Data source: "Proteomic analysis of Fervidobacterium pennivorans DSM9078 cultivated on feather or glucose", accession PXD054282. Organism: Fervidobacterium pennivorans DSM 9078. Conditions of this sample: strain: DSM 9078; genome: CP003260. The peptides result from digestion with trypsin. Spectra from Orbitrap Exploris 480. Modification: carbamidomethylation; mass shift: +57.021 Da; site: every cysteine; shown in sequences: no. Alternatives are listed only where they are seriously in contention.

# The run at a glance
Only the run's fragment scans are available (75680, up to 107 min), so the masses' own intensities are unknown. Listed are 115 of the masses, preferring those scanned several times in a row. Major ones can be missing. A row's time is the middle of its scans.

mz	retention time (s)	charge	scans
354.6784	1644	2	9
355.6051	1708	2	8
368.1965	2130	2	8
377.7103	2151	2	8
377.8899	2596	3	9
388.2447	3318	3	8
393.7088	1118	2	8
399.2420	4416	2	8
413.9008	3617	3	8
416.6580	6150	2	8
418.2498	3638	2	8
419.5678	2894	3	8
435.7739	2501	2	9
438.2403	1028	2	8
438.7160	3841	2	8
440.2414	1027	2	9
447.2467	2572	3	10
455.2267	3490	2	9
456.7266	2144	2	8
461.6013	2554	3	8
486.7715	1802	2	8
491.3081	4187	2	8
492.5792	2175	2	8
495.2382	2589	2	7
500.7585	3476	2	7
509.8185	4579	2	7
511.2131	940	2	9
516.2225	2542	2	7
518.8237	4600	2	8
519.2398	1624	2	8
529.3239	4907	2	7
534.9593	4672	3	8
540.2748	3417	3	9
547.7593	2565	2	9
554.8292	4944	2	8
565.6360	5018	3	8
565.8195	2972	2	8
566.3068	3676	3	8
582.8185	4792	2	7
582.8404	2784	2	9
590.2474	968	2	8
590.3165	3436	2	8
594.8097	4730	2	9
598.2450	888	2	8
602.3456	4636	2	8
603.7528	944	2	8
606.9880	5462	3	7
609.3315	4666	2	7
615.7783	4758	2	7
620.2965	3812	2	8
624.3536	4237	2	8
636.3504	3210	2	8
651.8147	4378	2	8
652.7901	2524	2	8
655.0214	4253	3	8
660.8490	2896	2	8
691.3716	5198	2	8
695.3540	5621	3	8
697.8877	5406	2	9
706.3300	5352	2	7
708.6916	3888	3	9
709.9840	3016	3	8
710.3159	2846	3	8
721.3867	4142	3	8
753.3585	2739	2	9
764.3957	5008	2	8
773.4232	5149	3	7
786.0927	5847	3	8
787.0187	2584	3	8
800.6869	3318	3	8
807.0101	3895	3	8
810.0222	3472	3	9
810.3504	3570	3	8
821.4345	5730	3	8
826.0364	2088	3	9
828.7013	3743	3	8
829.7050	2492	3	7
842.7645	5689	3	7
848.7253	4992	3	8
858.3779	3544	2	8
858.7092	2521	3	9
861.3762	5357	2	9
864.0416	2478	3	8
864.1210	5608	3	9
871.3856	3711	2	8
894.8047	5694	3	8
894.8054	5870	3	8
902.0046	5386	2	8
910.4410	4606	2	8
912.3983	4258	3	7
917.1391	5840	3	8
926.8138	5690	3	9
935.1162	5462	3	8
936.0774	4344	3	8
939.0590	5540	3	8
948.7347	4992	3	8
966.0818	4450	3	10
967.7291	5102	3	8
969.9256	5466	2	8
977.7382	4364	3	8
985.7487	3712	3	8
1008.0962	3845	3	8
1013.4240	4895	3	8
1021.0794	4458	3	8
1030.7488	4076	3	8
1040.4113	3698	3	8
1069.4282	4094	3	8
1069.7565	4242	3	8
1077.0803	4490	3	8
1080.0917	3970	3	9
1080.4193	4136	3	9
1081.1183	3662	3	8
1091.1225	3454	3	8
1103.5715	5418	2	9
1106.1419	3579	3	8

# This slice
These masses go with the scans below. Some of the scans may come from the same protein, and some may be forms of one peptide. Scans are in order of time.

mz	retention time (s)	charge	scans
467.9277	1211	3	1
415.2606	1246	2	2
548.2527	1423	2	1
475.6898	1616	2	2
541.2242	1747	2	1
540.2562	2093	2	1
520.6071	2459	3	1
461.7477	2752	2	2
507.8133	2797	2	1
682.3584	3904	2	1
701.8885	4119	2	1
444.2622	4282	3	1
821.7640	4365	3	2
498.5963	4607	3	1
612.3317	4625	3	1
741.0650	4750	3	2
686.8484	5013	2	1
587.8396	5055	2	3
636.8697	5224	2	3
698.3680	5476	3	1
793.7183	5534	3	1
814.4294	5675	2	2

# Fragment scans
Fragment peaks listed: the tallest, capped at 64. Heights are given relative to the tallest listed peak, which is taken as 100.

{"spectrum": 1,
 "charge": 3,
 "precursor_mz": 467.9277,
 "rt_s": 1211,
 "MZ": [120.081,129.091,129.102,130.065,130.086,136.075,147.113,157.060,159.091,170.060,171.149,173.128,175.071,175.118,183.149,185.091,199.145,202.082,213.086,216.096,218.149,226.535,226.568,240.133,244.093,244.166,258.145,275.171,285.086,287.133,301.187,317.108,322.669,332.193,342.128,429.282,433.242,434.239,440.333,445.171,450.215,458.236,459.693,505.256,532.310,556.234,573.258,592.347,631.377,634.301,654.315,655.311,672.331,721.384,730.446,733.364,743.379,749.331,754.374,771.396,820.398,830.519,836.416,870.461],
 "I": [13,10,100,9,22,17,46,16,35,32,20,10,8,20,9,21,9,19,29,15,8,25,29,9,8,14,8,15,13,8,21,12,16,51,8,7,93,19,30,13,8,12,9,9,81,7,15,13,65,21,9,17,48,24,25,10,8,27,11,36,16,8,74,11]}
Call: SNDQKVVVVTGGAK 99%
Source protein: Short-chain dehydrogenase (Ferpe_0485, H9UAT0)
Annotated peaks: 129.10 [y1-H2O], 130.09 [y1-NH3], 147.11 [y1], 171.15 [internal VV-CO], 199.15 [internal VV], 202.08 [b2], 216.10 [internal TGG], 218.15 [y2], 244.09 [internal DQ], 258.15 [y3-NH3], 275.17 [y3], 287.13 [b5 2+], 317.11 [b3], 332.19 [y4], 433.24 [y5], 445.17 [b4], 532.31 [y6], 556.23 [b5-NH3], 573.26 [b5], 592.35 [y12-NH3 2+], 631.38 [y7], 654.32 [b6-H2O], 655.31 [b6-NH3], 672.33 [b6], 730.45 [y8], 754.37 [b7-NH3], 771.40 [b7], 870.46 [b8]

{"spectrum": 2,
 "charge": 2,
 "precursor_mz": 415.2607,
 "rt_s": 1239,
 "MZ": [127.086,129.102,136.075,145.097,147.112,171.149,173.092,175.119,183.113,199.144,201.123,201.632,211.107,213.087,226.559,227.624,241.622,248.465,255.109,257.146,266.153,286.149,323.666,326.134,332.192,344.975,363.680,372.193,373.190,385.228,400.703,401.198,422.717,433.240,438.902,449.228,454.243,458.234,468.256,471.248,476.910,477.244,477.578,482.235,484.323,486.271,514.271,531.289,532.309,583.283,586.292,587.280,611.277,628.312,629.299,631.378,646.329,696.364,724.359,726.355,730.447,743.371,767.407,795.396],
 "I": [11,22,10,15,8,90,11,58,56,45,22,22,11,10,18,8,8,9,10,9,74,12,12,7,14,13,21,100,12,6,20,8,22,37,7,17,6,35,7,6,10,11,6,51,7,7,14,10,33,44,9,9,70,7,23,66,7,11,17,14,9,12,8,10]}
Relative to scan 1, the neutral mass is about 572.25 Da lighter. The peaks in common include scan 1's y1, y4, y5, y6, y7 and y8. Shifted by that mass: scan 1's b7 to 199.14 (b2 here).
Call: VVVVTGGAK 99%
Source protein: Short-chain dehydrogenase (Ferpe_0485, H9UAT0)
Annotated peaks: 129.10 [y1-H2O], 147.11 [y1], 171.15 [a2], 199.14 [b2], 201.12 [y2-NH3], 332.19 [y4], 433.24 [y5], 532.31 [y6], 631.38 [y7], 730.45 [y8]

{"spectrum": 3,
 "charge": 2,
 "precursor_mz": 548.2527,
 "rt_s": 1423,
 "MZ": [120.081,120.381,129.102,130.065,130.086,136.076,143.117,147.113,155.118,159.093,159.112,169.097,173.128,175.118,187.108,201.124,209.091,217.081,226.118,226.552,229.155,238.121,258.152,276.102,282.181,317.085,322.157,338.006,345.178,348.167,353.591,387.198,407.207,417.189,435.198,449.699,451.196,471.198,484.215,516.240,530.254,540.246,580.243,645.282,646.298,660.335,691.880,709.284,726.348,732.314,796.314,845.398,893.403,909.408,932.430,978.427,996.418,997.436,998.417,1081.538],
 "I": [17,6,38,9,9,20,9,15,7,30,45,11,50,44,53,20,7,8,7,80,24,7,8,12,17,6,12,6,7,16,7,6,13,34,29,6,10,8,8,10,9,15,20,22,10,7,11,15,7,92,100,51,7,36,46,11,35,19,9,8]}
Call: VSLSEEEM[Oxidation]R 99%
Source protein: Oligopeptide/dipeptide ABC transporter, ATP-binding protein (Ferpe_1459, H9UDD5)
Annotated peaks: 159.11 [a2], 169.10 [b2-H2O], 175.12 [y1], 187.11 [b2], 282.18 [b3-H2O], 322.16 [y2], 387.20 [y3-CH4SO], 451.20 [y3], 516.24 [y4-CH4SO], 580.24 [y4], 645.28 [y5-CH4SO], 709.28 [y5], 732.31 [y6-CH4SO], 796.31 [y6], 845.40 [y7-CH4SO], 909.41 [y7], 932.43 [y8-CH4SO], 978.43 [y8-H2O], 996.42 [y8]

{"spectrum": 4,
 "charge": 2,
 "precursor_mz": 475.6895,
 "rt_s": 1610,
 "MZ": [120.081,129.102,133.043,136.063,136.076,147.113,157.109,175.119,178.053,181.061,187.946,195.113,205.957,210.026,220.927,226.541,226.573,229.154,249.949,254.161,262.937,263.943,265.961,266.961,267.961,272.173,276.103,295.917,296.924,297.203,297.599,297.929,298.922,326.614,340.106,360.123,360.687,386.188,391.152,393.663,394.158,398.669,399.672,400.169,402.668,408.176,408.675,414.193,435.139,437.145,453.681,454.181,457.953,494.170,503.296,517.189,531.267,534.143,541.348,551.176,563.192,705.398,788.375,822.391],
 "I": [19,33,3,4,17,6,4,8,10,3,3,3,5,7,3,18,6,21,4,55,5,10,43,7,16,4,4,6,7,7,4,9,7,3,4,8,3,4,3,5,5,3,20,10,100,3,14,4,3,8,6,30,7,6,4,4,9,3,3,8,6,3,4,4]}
Call: unidentified

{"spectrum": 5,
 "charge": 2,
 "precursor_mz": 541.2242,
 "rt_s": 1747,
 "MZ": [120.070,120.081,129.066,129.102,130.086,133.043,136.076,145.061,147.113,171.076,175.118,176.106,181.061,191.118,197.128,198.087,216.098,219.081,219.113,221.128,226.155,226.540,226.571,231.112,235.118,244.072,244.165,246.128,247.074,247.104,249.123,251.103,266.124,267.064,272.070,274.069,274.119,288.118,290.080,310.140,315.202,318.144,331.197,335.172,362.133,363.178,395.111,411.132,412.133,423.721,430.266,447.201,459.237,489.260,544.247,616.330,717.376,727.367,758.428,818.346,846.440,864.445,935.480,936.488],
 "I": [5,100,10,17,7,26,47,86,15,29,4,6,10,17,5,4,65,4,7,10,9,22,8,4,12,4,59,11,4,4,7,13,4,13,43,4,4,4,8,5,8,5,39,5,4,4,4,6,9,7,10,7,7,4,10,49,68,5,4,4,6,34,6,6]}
Call: MDQYPHQY 50%
Source protein: Oligopeptide/dipeptide ABC transporter, ATP-binding protein (Ferpe_1459, H9UDD5), if the peptide is right
Annotated peaks: 136.08 [imm. Y], 219.08 [a2], 247.07 [b2], 310.14 [y2], 447.20 [y3], 544.25 [y4], 818.35 [y6-NH3]

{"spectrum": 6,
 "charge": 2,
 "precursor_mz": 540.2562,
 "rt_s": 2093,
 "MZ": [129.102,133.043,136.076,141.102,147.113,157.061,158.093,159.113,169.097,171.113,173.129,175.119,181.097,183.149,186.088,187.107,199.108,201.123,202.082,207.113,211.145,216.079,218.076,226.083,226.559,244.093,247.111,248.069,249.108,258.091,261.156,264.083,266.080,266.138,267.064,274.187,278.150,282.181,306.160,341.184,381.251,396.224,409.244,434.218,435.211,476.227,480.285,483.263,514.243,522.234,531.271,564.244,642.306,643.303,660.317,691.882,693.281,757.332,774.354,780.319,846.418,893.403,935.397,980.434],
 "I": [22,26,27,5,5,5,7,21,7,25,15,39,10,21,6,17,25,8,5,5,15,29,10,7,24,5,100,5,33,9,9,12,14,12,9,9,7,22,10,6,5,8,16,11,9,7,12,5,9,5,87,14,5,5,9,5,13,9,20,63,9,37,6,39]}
Relative to scan 3, the neutral mass is about 15.99 Da lighter. Shared peaks include that scan's b2 and y1. Shifted by that mass: that scan's y2 to 306.16, y4 to 564.24, y5 to 693.28, y6 to 780.32, y7 to 893.40.
Call: VSLSEEEMR 99%
Source protein: Oligopeptide/dipeptide ABC transporter, ATP-binding protein (Ferpe_1459, H9UDD5)
Annotated peaks: 158.09 [y1-NH3], 159.11 [a2], 169.10 [b2-H2O], 175.12 [y1], 187.11 [b2], 282.18 [b3-H2O], 306.16 [y2], 564.24 [y4], 693.28 [y5], 774.35 [b7], 780.32 [y6], 893.40 [y7], 980.43 [y8]

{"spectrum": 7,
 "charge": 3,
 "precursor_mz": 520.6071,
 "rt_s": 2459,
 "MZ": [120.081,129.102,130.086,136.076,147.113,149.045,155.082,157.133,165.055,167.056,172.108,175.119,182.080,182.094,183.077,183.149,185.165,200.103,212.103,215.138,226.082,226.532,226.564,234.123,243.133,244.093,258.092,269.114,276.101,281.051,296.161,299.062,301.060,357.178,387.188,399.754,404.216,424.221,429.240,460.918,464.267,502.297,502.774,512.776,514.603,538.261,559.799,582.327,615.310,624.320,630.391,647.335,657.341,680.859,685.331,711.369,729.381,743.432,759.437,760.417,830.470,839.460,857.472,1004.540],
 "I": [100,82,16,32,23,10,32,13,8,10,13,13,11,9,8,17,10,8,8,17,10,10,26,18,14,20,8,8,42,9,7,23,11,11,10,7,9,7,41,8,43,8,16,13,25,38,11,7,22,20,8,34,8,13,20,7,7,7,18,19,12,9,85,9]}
Call: QALENFPIKDQEK 99%
Source protein: Short-chain dehydrogenase (Ferpe_0485, H9UAT0)
Annotated peaks: 120.08 [imm. F], 129.10 [y1-H2O], 130.09 [y1-NH3], 147.11 [y1], 172.11 [a2], 182.09 [b2-H2O], 183.08 [b2-NH3], 200.10 [b2], 215.14 [internal LE-CO], 226.08 [internal EN-H2O], 243.13 [internal LE], 244.09 [internal EN], 296.16 [b3-NH3], 357.18 [internal LEN], 387.19 [y3-NH3], 404.22 [y3], 424.22 [b4-H2O], 429.24 [y7 2+], 502.77 [y8 2+], 512.78 [b9-NH3 2+], 514.60 [p-H2O 3+], 538.26 [b5-H2O], 559.80 [y9 2+], 582.33 [internal PIKDQ], 615.31 [y10-H2O 2+], 624.32 [y10 2+], 647.34 [y5], 680.86 [y11 2+], 685.33 [b6-H2O], 711.37 [internal PIKDQE], 760.42 [y6], 839.46 [y7-H2O], 857.47 [y7], 1004.54 [y8]

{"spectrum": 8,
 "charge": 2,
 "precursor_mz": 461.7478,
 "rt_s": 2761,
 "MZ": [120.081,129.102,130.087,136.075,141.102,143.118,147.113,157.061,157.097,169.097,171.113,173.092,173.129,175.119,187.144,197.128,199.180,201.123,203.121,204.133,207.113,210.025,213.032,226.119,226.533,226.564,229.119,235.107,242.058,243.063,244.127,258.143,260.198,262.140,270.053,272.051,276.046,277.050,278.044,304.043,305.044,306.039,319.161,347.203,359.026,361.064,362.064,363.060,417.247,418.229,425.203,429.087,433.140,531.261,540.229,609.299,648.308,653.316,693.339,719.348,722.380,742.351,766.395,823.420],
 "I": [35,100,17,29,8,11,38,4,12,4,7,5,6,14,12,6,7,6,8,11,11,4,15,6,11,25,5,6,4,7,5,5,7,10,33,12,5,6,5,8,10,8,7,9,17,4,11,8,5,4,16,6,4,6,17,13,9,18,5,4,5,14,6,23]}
Call: VGIIDYDK 99%
Source protein: Short-chain dehydrogenase (Ferpe_0485, H9UAT0)
Annotated peaks: 129.10 [a2], 130.09 [y1-NH3], 136.08 [imm. Y], 147.11 [y1], 157.10 [b2], 244.13 [y2-H2O], 262.14 [y2], 425.20 [y3], 540.23 [y4], 653.32 [y5], 766.40 [y6], 823.42 [y7]

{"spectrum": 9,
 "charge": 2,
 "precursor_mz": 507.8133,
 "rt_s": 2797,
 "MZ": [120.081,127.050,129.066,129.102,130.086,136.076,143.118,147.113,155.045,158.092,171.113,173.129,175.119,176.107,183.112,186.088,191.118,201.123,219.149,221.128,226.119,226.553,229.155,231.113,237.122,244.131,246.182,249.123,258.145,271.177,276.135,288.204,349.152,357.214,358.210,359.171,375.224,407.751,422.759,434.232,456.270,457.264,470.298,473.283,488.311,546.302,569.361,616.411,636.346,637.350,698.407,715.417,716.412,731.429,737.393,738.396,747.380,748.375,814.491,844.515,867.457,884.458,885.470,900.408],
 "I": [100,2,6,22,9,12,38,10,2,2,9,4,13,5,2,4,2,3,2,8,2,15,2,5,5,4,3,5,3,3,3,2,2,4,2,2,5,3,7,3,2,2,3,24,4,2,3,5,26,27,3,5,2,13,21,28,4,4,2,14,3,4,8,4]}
Call: AVLKVEDLK 90%
Source protein: Oligopeptide/dipeptide ABC transporter, ATP-binding protein (Ferpe_1459, H9UDD5)
Annotated peaks: 129.10 [y1-H2O], 130.09 [y1-NH3], 143.12 [a2], 147.11 [y1], 171.11 [b2], 357.21 [y3-H2O], 375.22 [y3], 422.76 [y7 2+], 470.30 [internal LKVE], 731.43 [y6], 844.52 [y7]
Probably mixed in: GAFTYGQLR (2+, m/z 506.76): 129.07 [b2], 175.12 [y1], 276.14 [b3], 288.20 [y2], 473.28 [y4], 636.35 [y5], 737.39 [y6], 884.46 [y7]

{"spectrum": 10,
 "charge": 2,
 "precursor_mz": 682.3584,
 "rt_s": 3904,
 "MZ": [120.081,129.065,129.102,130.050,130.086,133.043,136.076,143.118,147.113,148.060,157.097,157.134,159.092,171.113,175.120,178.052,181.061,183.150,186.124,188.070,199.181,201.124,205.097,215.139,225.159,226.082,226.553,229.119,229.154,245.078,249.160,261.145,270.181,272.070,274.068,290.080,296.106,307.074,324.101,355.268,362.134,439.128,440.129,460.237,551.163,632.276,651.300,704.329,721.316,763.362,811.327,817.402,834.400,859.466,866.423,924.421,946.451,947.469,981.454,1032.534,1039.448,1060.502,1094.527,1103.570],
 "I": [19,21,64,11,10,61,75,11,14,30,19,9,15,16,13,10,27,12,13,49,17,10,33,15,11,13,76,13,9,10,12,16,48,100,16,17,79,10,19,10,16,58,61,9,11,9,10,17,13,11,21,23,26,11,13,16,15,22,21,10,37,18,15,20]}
Relative to scan 8, this peptide measures about 441.22 Da heavier. Recurring here: that scan's b2. Moved by the same mass: scan 8's y3 to 866.42 (y7 here), y4 to 981.45 (y8 here), y5 to 1094.53 (y9 here).
Call: VGIIDYDKQALE 99%
Source protein: Short-chain dehydrogenase (Ferpe_0485, H9UAT0)
Annotated peaks: 129.10 [a2], 130.05 [y1-H2O], 136.08 [imm. Y], 148.06 [y1], 157.10 [b2], 261.15 [y2], 270.18 [b3], 460.24 [y4], 866.42 [y7], 981.45 [y8], 1032.53 [b9], 1094.53 [y9], 1103.57 [b10]

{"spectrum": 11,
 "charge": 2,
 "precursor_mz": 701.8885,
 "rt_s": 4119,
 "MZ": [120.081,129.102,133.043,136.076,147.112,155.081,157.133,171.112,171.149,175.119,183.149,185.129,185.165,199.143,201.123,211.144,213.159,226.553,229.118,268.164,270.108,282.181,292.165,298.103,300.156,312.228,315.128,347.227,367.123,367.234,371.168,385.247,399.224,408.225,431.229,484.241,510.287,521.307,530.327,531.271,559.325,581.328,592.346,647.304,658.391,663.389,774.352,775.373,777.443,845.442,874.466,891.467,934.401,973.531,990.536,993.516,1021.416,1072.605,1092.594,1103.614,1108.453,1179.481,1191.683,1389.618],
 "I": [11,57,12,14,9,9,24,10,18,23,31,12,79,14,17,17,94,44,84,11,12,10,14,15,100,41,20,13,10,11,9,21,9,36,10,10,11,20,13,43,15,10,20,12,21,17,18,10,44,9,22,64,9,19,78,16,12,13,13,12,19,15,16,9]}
Call: LDAIVNNAAIGGFK 99%
Source protein: Short-chain dehydrogenase (Ferpe_0485, H9UAT0)
Annotated peaks: 120.08 [imm. F], 129.10 [y1-H2O], 147.11 [y1], 201.12 [a2], 229.12 [b2], 300.16 [b3], 371.17 [internal NNAA], 399.22 [internal DAIV], 408.23 [y4], 521.31 [y5], 592.35 [y6], 663.39 [y7], 891.47 [y9], 990.54 [y10], 1103.61 [y11]

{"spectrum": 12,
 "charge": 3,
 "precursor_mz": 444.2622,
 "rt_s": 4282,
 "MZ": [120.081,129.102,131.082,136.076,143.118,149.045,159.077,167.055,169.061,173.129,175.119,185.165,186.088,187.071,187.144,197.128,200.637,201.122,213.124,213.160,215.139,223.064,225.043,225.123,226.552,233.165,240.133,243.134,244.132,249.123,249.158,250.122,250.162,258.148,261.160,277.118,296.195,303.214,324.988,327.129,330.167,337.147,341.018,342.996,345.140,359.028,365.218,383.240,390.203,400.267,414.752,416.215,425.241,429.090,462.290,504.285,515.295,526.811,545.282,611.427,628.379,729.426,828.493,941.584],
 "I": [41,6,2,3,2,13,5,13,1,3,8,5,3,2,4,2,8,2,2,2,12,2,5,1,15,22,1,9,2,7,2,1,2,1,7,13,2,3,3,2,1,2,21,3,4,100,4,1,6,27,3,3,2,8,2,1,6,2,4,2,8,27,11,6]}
Call: LFELVTLDPKR 99%
Source protein: Oligopeptide/dipeptide ABC transporter, ATP-binding protein (Ferpe_1459, H9UDD5)
Annotated peaks: 120.08 [imm. F], 175.12 [y1], 200.64 [y3 2+], 233.17 [a2], 258.15 [y4 2+], 261.16 [b2], 303.21 [y2], 330.17 [internal TLD], 365.22 [y6 2+], 383.24 [y3-NH3], 390.20 [b3], 400.27 [y3], 414.75 [y7 2+], 462.29 [y8-H2O 2+], 515.30 [y4], 526.81 [y9-H2O 2+], 628.38 [y5], 729.43 [y6], 828.49 [y7], 941.58 [y8]

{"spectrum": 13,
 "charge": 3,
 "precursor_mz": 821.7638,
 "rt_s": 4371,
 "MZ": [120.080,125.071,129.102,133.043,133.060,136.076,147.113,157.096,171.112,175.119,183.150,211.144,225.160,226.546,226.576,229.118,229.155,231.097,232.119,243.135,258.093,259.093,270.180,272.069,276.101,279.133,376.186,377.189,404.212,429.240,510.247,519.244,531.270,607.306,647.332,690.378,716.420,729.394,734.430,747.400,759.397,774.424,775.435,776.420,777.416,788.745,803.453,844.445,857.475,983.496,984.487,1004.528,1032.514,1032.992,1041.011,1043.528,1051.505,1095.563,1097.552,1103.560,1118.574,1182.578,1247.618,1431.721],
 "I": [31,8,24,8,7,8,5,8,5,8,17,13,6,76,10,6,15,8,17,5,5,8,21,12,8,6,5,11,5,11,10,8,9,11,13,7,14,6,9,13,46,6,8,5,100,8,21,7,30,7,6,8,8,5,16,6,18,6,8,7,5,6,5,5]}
Against scan 7, this peptide measures about 903.47 Da heavier. Shared peaks include that scan's y1, y3, y5, y7, y7 2+ and y8. Moved by the same mass: scan 7's b2 to 1103.56 (b10 here).
Call: VGIIDYDKQALENFPIKDQEK 99%
Source protein: Short-chain dehydrogenase (Ferpe_0485, H9UAT0)
Annotated peaks: 120.08 [imm. F], 129.10 [a2], 136.08 [imm. Y], 147.11 [y1], 157.10 [b2], 270.18 [b3], 404.21 [y3], 429.24 [y7 2+], 519.24 [y4], 647.33 [y5], 844.45 [y14 2+], 857.48 [y7], 983.50 [y16 2+], 1004.53 [y8], 1032.51 [y17-NH3 2+], 1041.01 [y17 2+], 1097.55 [y18 2+], 1103.56 [b10], 1118.57 [y9], 1247.62 [y10], 1431.72 [y12]

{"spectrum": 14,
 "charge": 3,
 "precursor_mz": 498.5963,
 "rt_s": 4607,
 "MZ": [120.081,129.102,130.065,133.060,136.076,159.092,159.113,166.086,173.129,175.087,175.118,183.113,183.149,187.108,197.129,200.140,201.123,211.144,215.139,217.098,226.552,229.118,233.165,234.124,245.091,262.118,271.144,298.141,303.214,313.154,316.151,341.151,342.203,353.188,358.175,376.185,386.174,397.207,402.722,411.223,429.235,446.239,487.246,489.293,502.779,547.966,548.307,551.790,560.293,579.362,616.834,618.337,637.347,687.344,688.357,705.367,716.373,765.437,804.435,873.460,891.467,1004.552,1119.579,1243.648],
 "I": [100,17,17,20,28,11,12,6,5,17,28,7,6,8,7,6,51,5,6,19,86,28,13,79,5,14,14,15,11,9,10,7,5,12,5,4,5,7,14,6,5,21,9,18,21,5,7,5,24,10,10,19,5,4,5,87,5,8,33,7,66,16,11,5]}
Call: NFLDLSVSEWKR 99%
Source protein: Short-chain dehydrogenase (Ferpe_0485, H9UAT0)
Annotated peaks: 120.08 [imm. F], 159.09 [imm. W], 159.11 [internal SV-CO], 173.13 [internal LS-CO], 175.12 [y1], 183.11 [internal LS-H2O], 187.11 [internal SV], 201.12 [internal LS], 229.12 [internal LD], 234.12 [a2], 245.09 [b2-NH3], 262.12 [b2], 298.14 [internal DLS-H2O], 303.21 [y2], 316.15 [internal DLS], 342.20 [internal LDL], 353.19 [y5 2+], 358.18 [b3-NH3], 376.19 [internal FLD], 402.72 [y6 2+], 429.24 [internal LDLS], 446.24 [y7 2+], 489.29 [y3], 502.78 [y8 2+], 560.29 [y9 2+], 616.83 [y10 2+], 618.34 [y4], 705.37 [y5], 804.44 [y6], 873.46 [y7-H2O], 891.47 [y7], 1004.55 [y8], 1119.58 [y9]

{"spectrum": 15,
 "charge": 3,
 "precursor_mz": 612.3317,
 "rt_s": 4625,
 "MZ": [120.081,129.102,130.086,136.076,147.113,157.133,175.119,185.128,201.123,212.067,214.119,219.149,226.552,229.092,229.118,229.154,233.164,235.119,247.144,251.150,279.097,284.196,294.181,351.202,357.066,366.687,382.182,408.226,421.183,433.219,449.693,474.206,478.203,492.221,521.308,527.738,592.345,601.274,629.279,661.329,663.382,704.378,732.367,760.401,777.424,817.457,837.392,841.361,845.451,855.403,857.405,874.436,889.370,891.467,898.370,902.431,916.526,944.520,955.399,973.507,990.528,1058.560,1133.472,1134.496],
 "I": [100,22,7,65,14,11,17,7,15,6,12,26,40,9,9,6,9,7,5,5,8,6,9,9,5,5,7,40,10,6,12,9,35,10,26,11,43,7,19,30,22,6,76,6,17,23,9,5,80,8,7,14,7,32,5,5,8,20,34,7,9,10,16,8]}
Relative to scan 11, the neutral mass is about 432.21 Da heavier. Recurring here: scan 11's y1, y4, y5, y6, y7, y9 and y10. Moved by the same mass: scan 11's b2 to 661.33 (b5 here), b3 to 732.37 (b6 here).
Call: FERLDAIVNNAAIGGFK 99%
Source protein: Short-chain dehydrogenase (Ferpe_0485, H9UAT0)
Annotated peaks: 120.08 [imm. F], 129.10 [y1-H2O], 130.09 [y1-NH3], 147.11 [y1], 157.13 [internal AI-CO], 185.13 [internal AI], 201.12 [internal LD-CO], 214.12 [internal VN], 229.09 [internal NN], 229.12 [internal LD], 284.20 [internal AIV], 294.18 [y2], 351.20 [y3], 366.69 [b6 2+], 408.23 [y4], 433.22 [b3], 521.31 [y5], 592.35 [y6], 661.33 [b5], 663.38 [y7], 732.37 [b6], 760.40 [y8-NH3], 777.42 [y8], 817.46 [a7], 845.45 [b7], 874.44 [y9-NH3], 891.47 [y9], 916.53 [a8], 944.52 [b8], 973.51 [y10-NH3], 990.53 [y10], 1058.56 [b9]

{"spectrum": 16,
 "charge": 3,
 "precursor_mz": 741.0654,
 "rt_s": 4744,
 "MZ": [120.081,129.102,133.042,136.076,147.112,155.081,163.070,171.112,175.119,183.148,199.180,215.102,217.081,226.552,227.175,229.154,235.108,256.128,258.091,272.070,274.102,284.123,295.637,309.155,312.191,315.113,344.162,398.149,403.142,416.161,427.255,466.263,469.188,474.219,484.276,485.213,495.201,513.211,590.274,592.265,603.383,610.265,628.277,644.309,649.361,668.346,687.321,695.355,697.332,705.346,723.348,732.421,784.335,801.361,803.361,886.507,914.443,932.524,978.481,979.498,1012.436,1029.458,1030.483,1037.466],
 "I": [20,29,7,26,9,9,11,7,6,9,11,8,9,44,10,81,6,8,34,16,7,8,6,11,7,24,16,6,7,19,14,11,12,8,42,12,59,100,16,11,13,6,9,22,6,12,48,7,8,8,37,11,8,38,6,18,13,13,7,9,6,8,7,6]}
Call: KLFTIPGEPPNLLNPPTGCR 90%
Source protein: Oligopeptide/dipeptide ABC transporter, ATP-binding protein (Ferpe_1459, H9UDD5)
Annotated peaks: 120.08 [imm. F], 133.04 [imm. C(cam)], 175.12 [y1], 295.64 [y5 2+], 344.16 [y6 2+], 590.27 [y5], 603.38 [b5], 668.35 [y12 2+], 687.32 [y6], 784.34 [y7-NH3], 801.36 [y7], 886.51 [b8], 914.44 [y8]

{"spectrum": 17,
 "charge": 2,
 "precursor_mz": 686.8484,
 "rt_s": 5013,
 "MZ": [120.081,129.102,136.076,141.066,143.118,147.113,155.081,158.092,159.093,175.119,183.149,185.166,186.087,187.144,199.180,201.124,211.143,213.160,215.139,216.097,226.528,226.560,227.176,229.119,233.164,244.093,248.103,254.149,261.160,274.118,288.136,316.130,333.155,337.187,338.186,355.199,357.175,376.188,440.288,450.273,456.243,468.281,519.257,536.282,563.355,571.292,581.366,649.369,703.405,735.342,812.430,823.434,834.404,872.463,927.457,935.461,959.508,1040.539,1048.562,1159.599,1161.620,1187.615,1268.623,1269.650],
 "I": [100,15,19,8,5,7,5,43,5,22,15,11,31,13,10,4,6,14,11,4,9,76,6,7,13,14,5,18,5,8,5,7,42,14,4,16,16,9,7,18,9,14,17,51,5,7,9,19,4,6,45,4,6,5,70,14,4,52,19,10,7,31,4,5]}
Call: NAFLDYIPTYR 99%
Source protein: DUF218 domain-containing protein (Ferpe_1901, H9UEK7)
Annotated peaks: 120.08 [imm. F], 136.08 [imm. Y], 158.09 [a2], 175.12 [y1], 183.15 [internal IP-CO], 186.09 [b2], 201.12 [internal LD-CO], 211.14 [internal IP], 229.12 [internal LD], 233.16 [internal FL-CO], 261.16 [internal FL], 316.13 [b3-NH3], 333.16 [b3], 338.19 [y2], 376.19 [internal FLD], 519.26 [y4-NH3], 536.28 [y4], 649.37 [y5], 812.43 [y6], 927.46 [y7], 1040.54 [y8], 1187.62 [y9]

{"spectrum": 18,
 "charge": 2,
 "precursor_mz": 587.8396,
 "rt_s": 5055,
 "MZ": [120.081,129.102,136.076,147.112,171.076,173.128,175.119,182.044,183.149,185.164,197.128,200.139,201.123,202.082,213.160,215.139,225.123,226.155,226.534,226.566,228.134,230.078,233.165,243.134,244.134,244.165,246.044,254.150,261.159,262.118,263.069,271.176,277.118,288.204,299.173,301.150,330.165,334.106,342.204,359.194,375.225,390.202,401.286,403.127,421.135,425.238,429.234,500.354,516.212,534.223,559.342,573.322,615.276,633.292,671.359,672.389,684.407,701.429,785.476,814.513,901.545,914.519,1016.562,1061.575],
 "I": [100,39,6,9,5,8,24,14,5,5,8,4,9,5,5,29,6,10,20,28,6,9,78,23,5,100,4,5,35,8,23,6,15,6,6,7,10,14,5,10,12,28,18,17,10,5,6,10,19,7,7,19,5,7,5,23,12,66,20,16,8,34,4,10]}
Relative to scan 12, this peptide measures about 156.10 Da lighter. The peaks in common include scan 12's b2 and b3. Shifted by that mass: scan 12's y2 to 147.11 (y1 here), y3 to 244.17 (y2 here), y4 to 359.19 (y3 here), y6 to 573.32 (y5 here), y7 to 672.39 (y6 here).
Call: LFELVTLDPK 99%
Source protein: Oligopeptide/dipeptide ABC transporter, ATP-binding protein (Ferpe_1459, H9UDD5)
Annotated peaks: 120.08 [imm. F], 129.10 [y1-H2O], 147.11 [y1], 173.13 [internal VT-CO], 185.16 [internal LV-CO], 197.13 [internal TL-H2O], 201.12 [internal VT], 213.16 [internal LV], 215.14 [internal TL], 225.12 [internal EL-H2O], 226.16 [y2-H2O], 233.17 [a2], 243.13 [internal EL], 244.17 [y2], 261.16 [b2], 277.12 [internal FE], 330.17 [internal TLD], 342.20 [internal ELV], 359.19 [y3], 390.20 [b3], 429.23 [internal VTLD], 573.32 [y5], 672.39 [y6], 785.48 [y7], 914.52 [y8], 1061.58 [y9]

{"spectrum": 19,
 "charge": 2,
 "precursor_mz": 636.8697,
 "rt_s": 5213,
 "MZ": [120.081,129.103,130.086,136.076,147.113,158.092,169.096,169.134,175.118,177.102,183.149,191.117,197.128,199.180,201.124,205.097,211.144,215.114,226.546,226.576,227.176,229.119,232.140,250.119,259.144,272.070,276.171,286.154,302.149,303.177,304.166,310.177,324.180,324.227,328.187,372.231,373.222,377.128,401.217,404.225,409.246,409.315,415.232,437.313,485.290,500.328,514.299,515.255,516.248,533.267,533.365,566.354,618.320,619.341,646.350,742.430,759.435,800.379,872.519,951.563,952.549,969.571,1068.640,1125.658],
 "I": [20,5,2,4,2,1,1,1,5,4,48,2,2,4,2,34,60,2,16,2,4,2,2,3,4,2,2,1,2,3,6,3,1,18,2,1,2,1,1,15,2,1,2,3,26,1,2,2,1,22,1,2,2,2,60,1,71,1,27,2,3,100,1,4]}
Call: FGVPLILETAGR 99%
Source protein: Short-chain dehydrogenase (Ferpe_0485, H9UAT0)
Annotated peaks: 120.08 [imm. F], 158.09 [y1-NH3], 169.13 [internal VP-CO], 175.12 [y1], 177.10 [a2], 183.15 [internal PL-CO], 197.13 [internal VP], 199.18 [internal LI-CO], 205.10 [b2], 211.14 [internal PL], 215.11 [y2-NH3], 227.18 [internal LI], 232.14 [y2], 276.17 [a3], 286.15 [b3-H2O], 303.18 [y3], 304.17 [b3], 324.23 [internal PLI], 373.22 [a4], 401.22 [b4], 404.23 [y4], 437.31 [internal PLIL], 485.29 [y9 2+], 514.30 [b5], 515.26 [y5-H2O], 533.27 [y5], 566.35 [internal PLILE], 646.35 [y6], 759.44 [y7], 872.52 [y8], 951.56 [y9-H2O], 952.55 [b9-H2O], 969.57 [y9], 1068.64 [y10], 1125.66 [y11]

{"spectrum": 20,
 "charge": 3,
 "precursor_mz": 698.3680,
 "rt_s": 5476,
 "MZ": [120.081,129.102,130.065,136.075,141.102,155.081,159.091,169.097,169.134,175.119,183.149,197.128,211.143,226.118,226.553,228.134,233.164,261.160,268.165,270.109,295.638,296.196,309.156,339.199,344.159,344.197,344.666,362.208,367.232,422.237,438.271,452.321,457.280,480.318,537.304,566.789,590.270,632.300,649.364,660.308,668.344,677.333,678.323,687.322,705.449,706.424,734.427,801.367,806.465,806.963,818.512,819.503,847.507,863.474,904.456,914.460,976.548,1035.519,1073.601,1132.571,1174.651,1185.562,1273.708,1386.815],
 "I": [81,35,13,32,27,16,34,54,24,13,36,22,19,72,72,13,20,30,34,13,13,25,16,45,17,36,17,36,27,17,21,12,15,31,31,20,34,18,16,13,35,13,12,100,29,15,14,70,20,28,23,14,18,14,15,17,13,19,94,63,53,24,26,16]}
Against scan 16, this peptide measures about 128.09 Da lighter. Shared peaks include scan 16's y1, y5, y5 2+, y6, y7, y8 and y12 2+.
Call: LFTIPGEPPNLLNPPTGCR 90%
Source protein: Oligopeptide/dipeptide ABC transporter, ATP-binding protein (Ferpe_1459, H9UDD5)
Annotated peaks: 120.08 [imm. F], 175.12 [y1], 233.16 [a2], 261.16 [b2], 295.64 [y5 2+], 309.16 [internal PPN], 344.20 [b3-H2O], 362.21 [b3], 422.24 [internal PPNL], 438.27 [internal PNLL], 457.28 [b4-H2O], 590.27 [y5], 649.36 [internal PPNLLN], 668.34 [y12 2+], 687.32 [y6], 801.37 [y7], 914.46 [y8]
Probably mixed in: APVVLPQIVTPELTNMLKK (3+, m/z 697.75): 169.10 [b2], 268.17 [b3], 367.23 [b4], 480.32 [b5], 734.43 [y6], 818.51 [b8], 847.51 [y7], 976.55 [y8], 1073.60 [y9], 1174.65 [y10]

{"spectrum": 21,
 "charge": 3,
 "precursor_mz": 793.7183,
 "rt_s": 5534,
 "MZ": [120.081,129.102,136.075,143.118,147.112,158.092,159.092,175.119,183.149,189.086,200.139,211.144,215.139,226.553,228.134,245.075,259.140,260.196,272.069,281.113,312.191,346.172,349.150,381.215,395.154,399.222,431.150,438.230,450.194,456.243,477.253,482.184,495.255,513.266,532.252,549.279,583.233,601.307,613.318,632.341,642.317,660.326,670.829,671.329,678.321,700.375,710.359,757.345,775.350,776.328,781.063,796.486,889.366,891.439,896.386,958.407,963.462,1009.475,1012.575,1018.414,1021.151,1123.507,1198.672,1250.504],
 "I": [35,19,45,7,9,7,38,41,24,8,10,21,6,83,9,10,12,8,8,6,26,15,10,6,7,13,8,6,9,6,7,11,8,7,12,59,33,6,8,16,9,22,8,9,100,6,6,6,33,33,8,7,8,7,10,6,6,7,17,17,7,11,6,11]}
Call: LYHGDTSDEYSVSEFYILLK 90%
Source protein: Short-chain dehydrogenase (Ferpe_0485, H9UAT0)
Annotated peaks: 120.08 [imm. F], 129.10 [y1-H2O], 136.08 [imm. Y], 147.11 [y1], 259.14 [b2-H2O], 260.20 [y2], 796.49 [y6], 889.37 [b8], 1012.58 [y8], 1018.41 [b9], 1198.67 [y10], 1250.50 [b11-H2O]

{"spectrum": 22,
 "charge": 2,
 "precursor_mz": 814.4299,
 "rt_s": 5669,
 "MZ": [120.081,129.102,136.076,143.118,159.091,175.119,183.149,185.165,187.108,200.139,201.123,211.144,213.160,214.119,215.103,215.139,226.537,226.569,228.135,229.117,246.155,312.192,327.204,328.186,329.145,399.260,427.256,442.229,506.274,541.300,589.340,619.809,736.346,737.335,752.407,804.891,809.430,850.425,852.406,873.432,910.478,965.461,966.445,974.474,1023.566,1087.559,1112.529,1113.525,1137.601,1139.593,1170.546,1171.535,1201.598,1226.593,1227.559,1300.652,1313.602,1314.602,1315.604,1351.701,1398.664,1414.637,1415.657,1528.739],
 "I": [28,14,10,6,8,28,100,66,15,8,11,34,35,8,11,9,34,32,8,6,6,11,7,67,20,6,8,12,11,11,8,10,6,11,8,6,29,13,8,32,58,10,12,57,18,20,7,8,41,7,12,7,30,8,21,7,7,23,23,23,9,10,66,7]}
Call: VIDVNLTGYFLM[Oxidation]AR 99%
Source protein: Short-chain dehydrogenase (Ferpe_0485, H9UAT0)
Annotated peaks: 120.08 [imm. F], 136.08 [imm. Y], 175.12 [y1], 185.17 [a2], 213.16 [b2], 246.16 [y2], 327.20 [internal VNL], 328.19 [b3], 329.15 [internal DVN], 399.26 [a4], 427.26 [b4], 442.23 [internal IDVN], 506.27 [y4], 541.30 [b5], 752.41 [y6-CH4SO], 809.43 [y7-CH4SO], 873.43 [y7], 910.48 [y8-CH4SO], 974.47 [y8], 1023.57 [y9-CH4SO], 1087.56 [y9], 1137.60 [y10-CH4SO], 1201.60 [y10], 1351.70 [y12-CH4SO], 1398.66 [y12-NH3]

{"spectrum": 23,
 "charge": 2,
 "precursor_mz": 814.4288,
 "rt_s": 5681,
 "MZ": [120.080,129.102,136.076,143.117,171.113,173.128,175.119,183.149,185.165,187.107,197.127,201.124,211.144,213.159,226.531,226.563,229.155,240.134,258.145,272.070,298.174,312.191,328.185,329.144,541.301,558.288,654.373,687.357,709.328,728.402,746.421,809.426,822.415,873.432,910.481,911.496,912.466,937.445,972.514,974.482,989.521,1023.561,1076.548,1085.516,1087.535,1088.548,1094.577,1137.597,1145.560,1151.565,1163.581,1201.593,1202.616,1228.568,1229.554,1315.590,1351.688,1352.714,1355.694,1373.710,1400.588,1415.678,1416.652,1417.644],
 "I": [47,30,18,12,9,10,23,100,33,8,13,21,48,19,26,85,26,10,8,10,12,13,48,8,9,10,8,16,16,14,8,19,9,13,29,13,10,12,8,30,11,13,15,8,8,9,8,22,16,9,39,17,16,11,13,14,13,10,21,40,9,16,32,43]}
Same precursor as scan 22 and at about the same time. Recurring here: scan 22's b2, b3, b5, y1, y7, y8 and y10.
Call: VIDVNLTGYFLM[Oxidation]AR 99%
Source protein: Short-chain dehydrogenase (Ferpe_0485, H9UAT0)
Annotated peaks: 120.08 [imm. F], 136.08 [imm. Y], 175.12 [y1], 185.17 [a2], 213.16 [b2], 328.19 [b3], 329.14 [internal DVN], 541.30 [b5], 654.37 [b6], 809.43 [y7-CH4SO], 873.43 [y7], 910.48 [y8-CH4SO], 974.48 [y8], 1023.56 [y9-CH4SO], 1137.60 [y10-CH4SO], 1201.59 [y10], 1351.69 [y12-CH4SO], 1415.68 [y12]

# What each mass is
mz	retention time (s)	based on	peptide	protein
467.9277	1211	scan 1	SNDQKVVVVTGGAK	Short-chain dehydrogenase (H9UAT0)
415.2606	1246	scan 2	VVVVTGGAK	Short-chain dehydrogenase (H9UAT0)
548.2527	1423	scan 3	VSLSEEEM[Oxidation]R	Oligopeptide/dipeptide ABC transporter, ATP-binding protein (H9UDD5)
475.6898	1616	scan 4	no label	-
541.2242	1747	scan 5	MDQYPHQY (uncertain)	Oligopeptide/dipeptide ABC transporter, ATP-binding protein (H9UDD5), if the peptide is right
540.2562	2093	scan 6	VSLSEEEMR	Oligopeptide/dipeptide ABC transporter, ATP-binding protein (H9UDD5)
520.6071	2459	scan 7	QALENFPIKDQEK	Short-chain dehydrogenase (H9UAT0)
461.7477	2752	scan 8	VGIIDYDK	Short-chain dehydrogenase (H9UAT0)
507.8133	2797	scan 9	AVLKVEDLK	Oligopeptide/dipeptide ABC transporter, ATP-binding protein (H9UDD5)
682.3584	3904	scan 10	VGIIDYDKQALE	Short-chain dehydrogenase (H9UAT0)
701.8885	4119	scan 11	LDAIVNNAAIGGFK	Short-chain dehydrogenase (H9UAT0)
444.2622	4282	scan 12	LFELVTLDPKR	Oligopeptide/dipeptide ABC transporter, ATP-binding protein (H9UDD5)
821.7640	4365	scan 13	VGIIDYDKQALENFPIKDQEK	Short-chain dehydrogenase (H9UAT0)
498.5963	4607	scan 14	NFLDLSVSEWKR	Short-chain dehydrogenase (H9UAT0)
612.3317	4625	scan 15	FERLDAIVNNAAIGGFK	Short-chain dehydrogenase (H9UAT0)
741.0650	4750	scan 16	KLFTIPGEPPNLLNPPTGCR	Oligopeptide/dipeptide ABC transporter, ATP-binding protein (H9UDD5)
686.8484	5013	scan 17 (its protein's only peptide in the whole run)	NAFLDYIPTYR	DUF218 domain-containing protein (H9UEK7) (rests on one peptide)
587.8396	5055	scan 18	LFELVTLDPK	Oligopeptide/dipeptide ABC transporter, ATP-binding protein (H9UDD5)
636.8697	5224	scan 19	FGVPLILETAGR	Short-chain dehydrogenase (H9UAT0)
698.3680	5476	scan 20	LFTIPGEPPNLLNPPTGCR	Oligopeptide/dipeptide ABC transporter, ATP-binding protein (H9UDD5)
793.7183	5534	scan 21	LYHGDTSDEYSVSEFYILLK	Short-chain dehydrogenase (H9UAT0)
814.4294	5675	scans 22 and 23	VIDVNLTGYFLM[Oxidation]AR	Short-chain dehydrogenase (H9UAT0)

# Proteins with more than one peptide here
- Scans 1, 2, 7, 8, 10, 11, 13, 14, 15, 19, 21, 22 and 23: 12 peptides of Short-chain dehydrogenase (Ferpe_0485, H9UAT0). These scans cover residues 3-16, 33-53, 56-75 and 78-132 of its 245 residues.
- Scans 3, 6, 9, 12, 16, 18 and 20: 6 peptides of Oligopeptide/dipeptide ABC transporter, ATP-binding protein (Ferpe_1459, H9UDD5). These scans cover residues 2-10, 80-88, 139-149 and 269-288 of its 333 residues. Scan 5 may belong here too.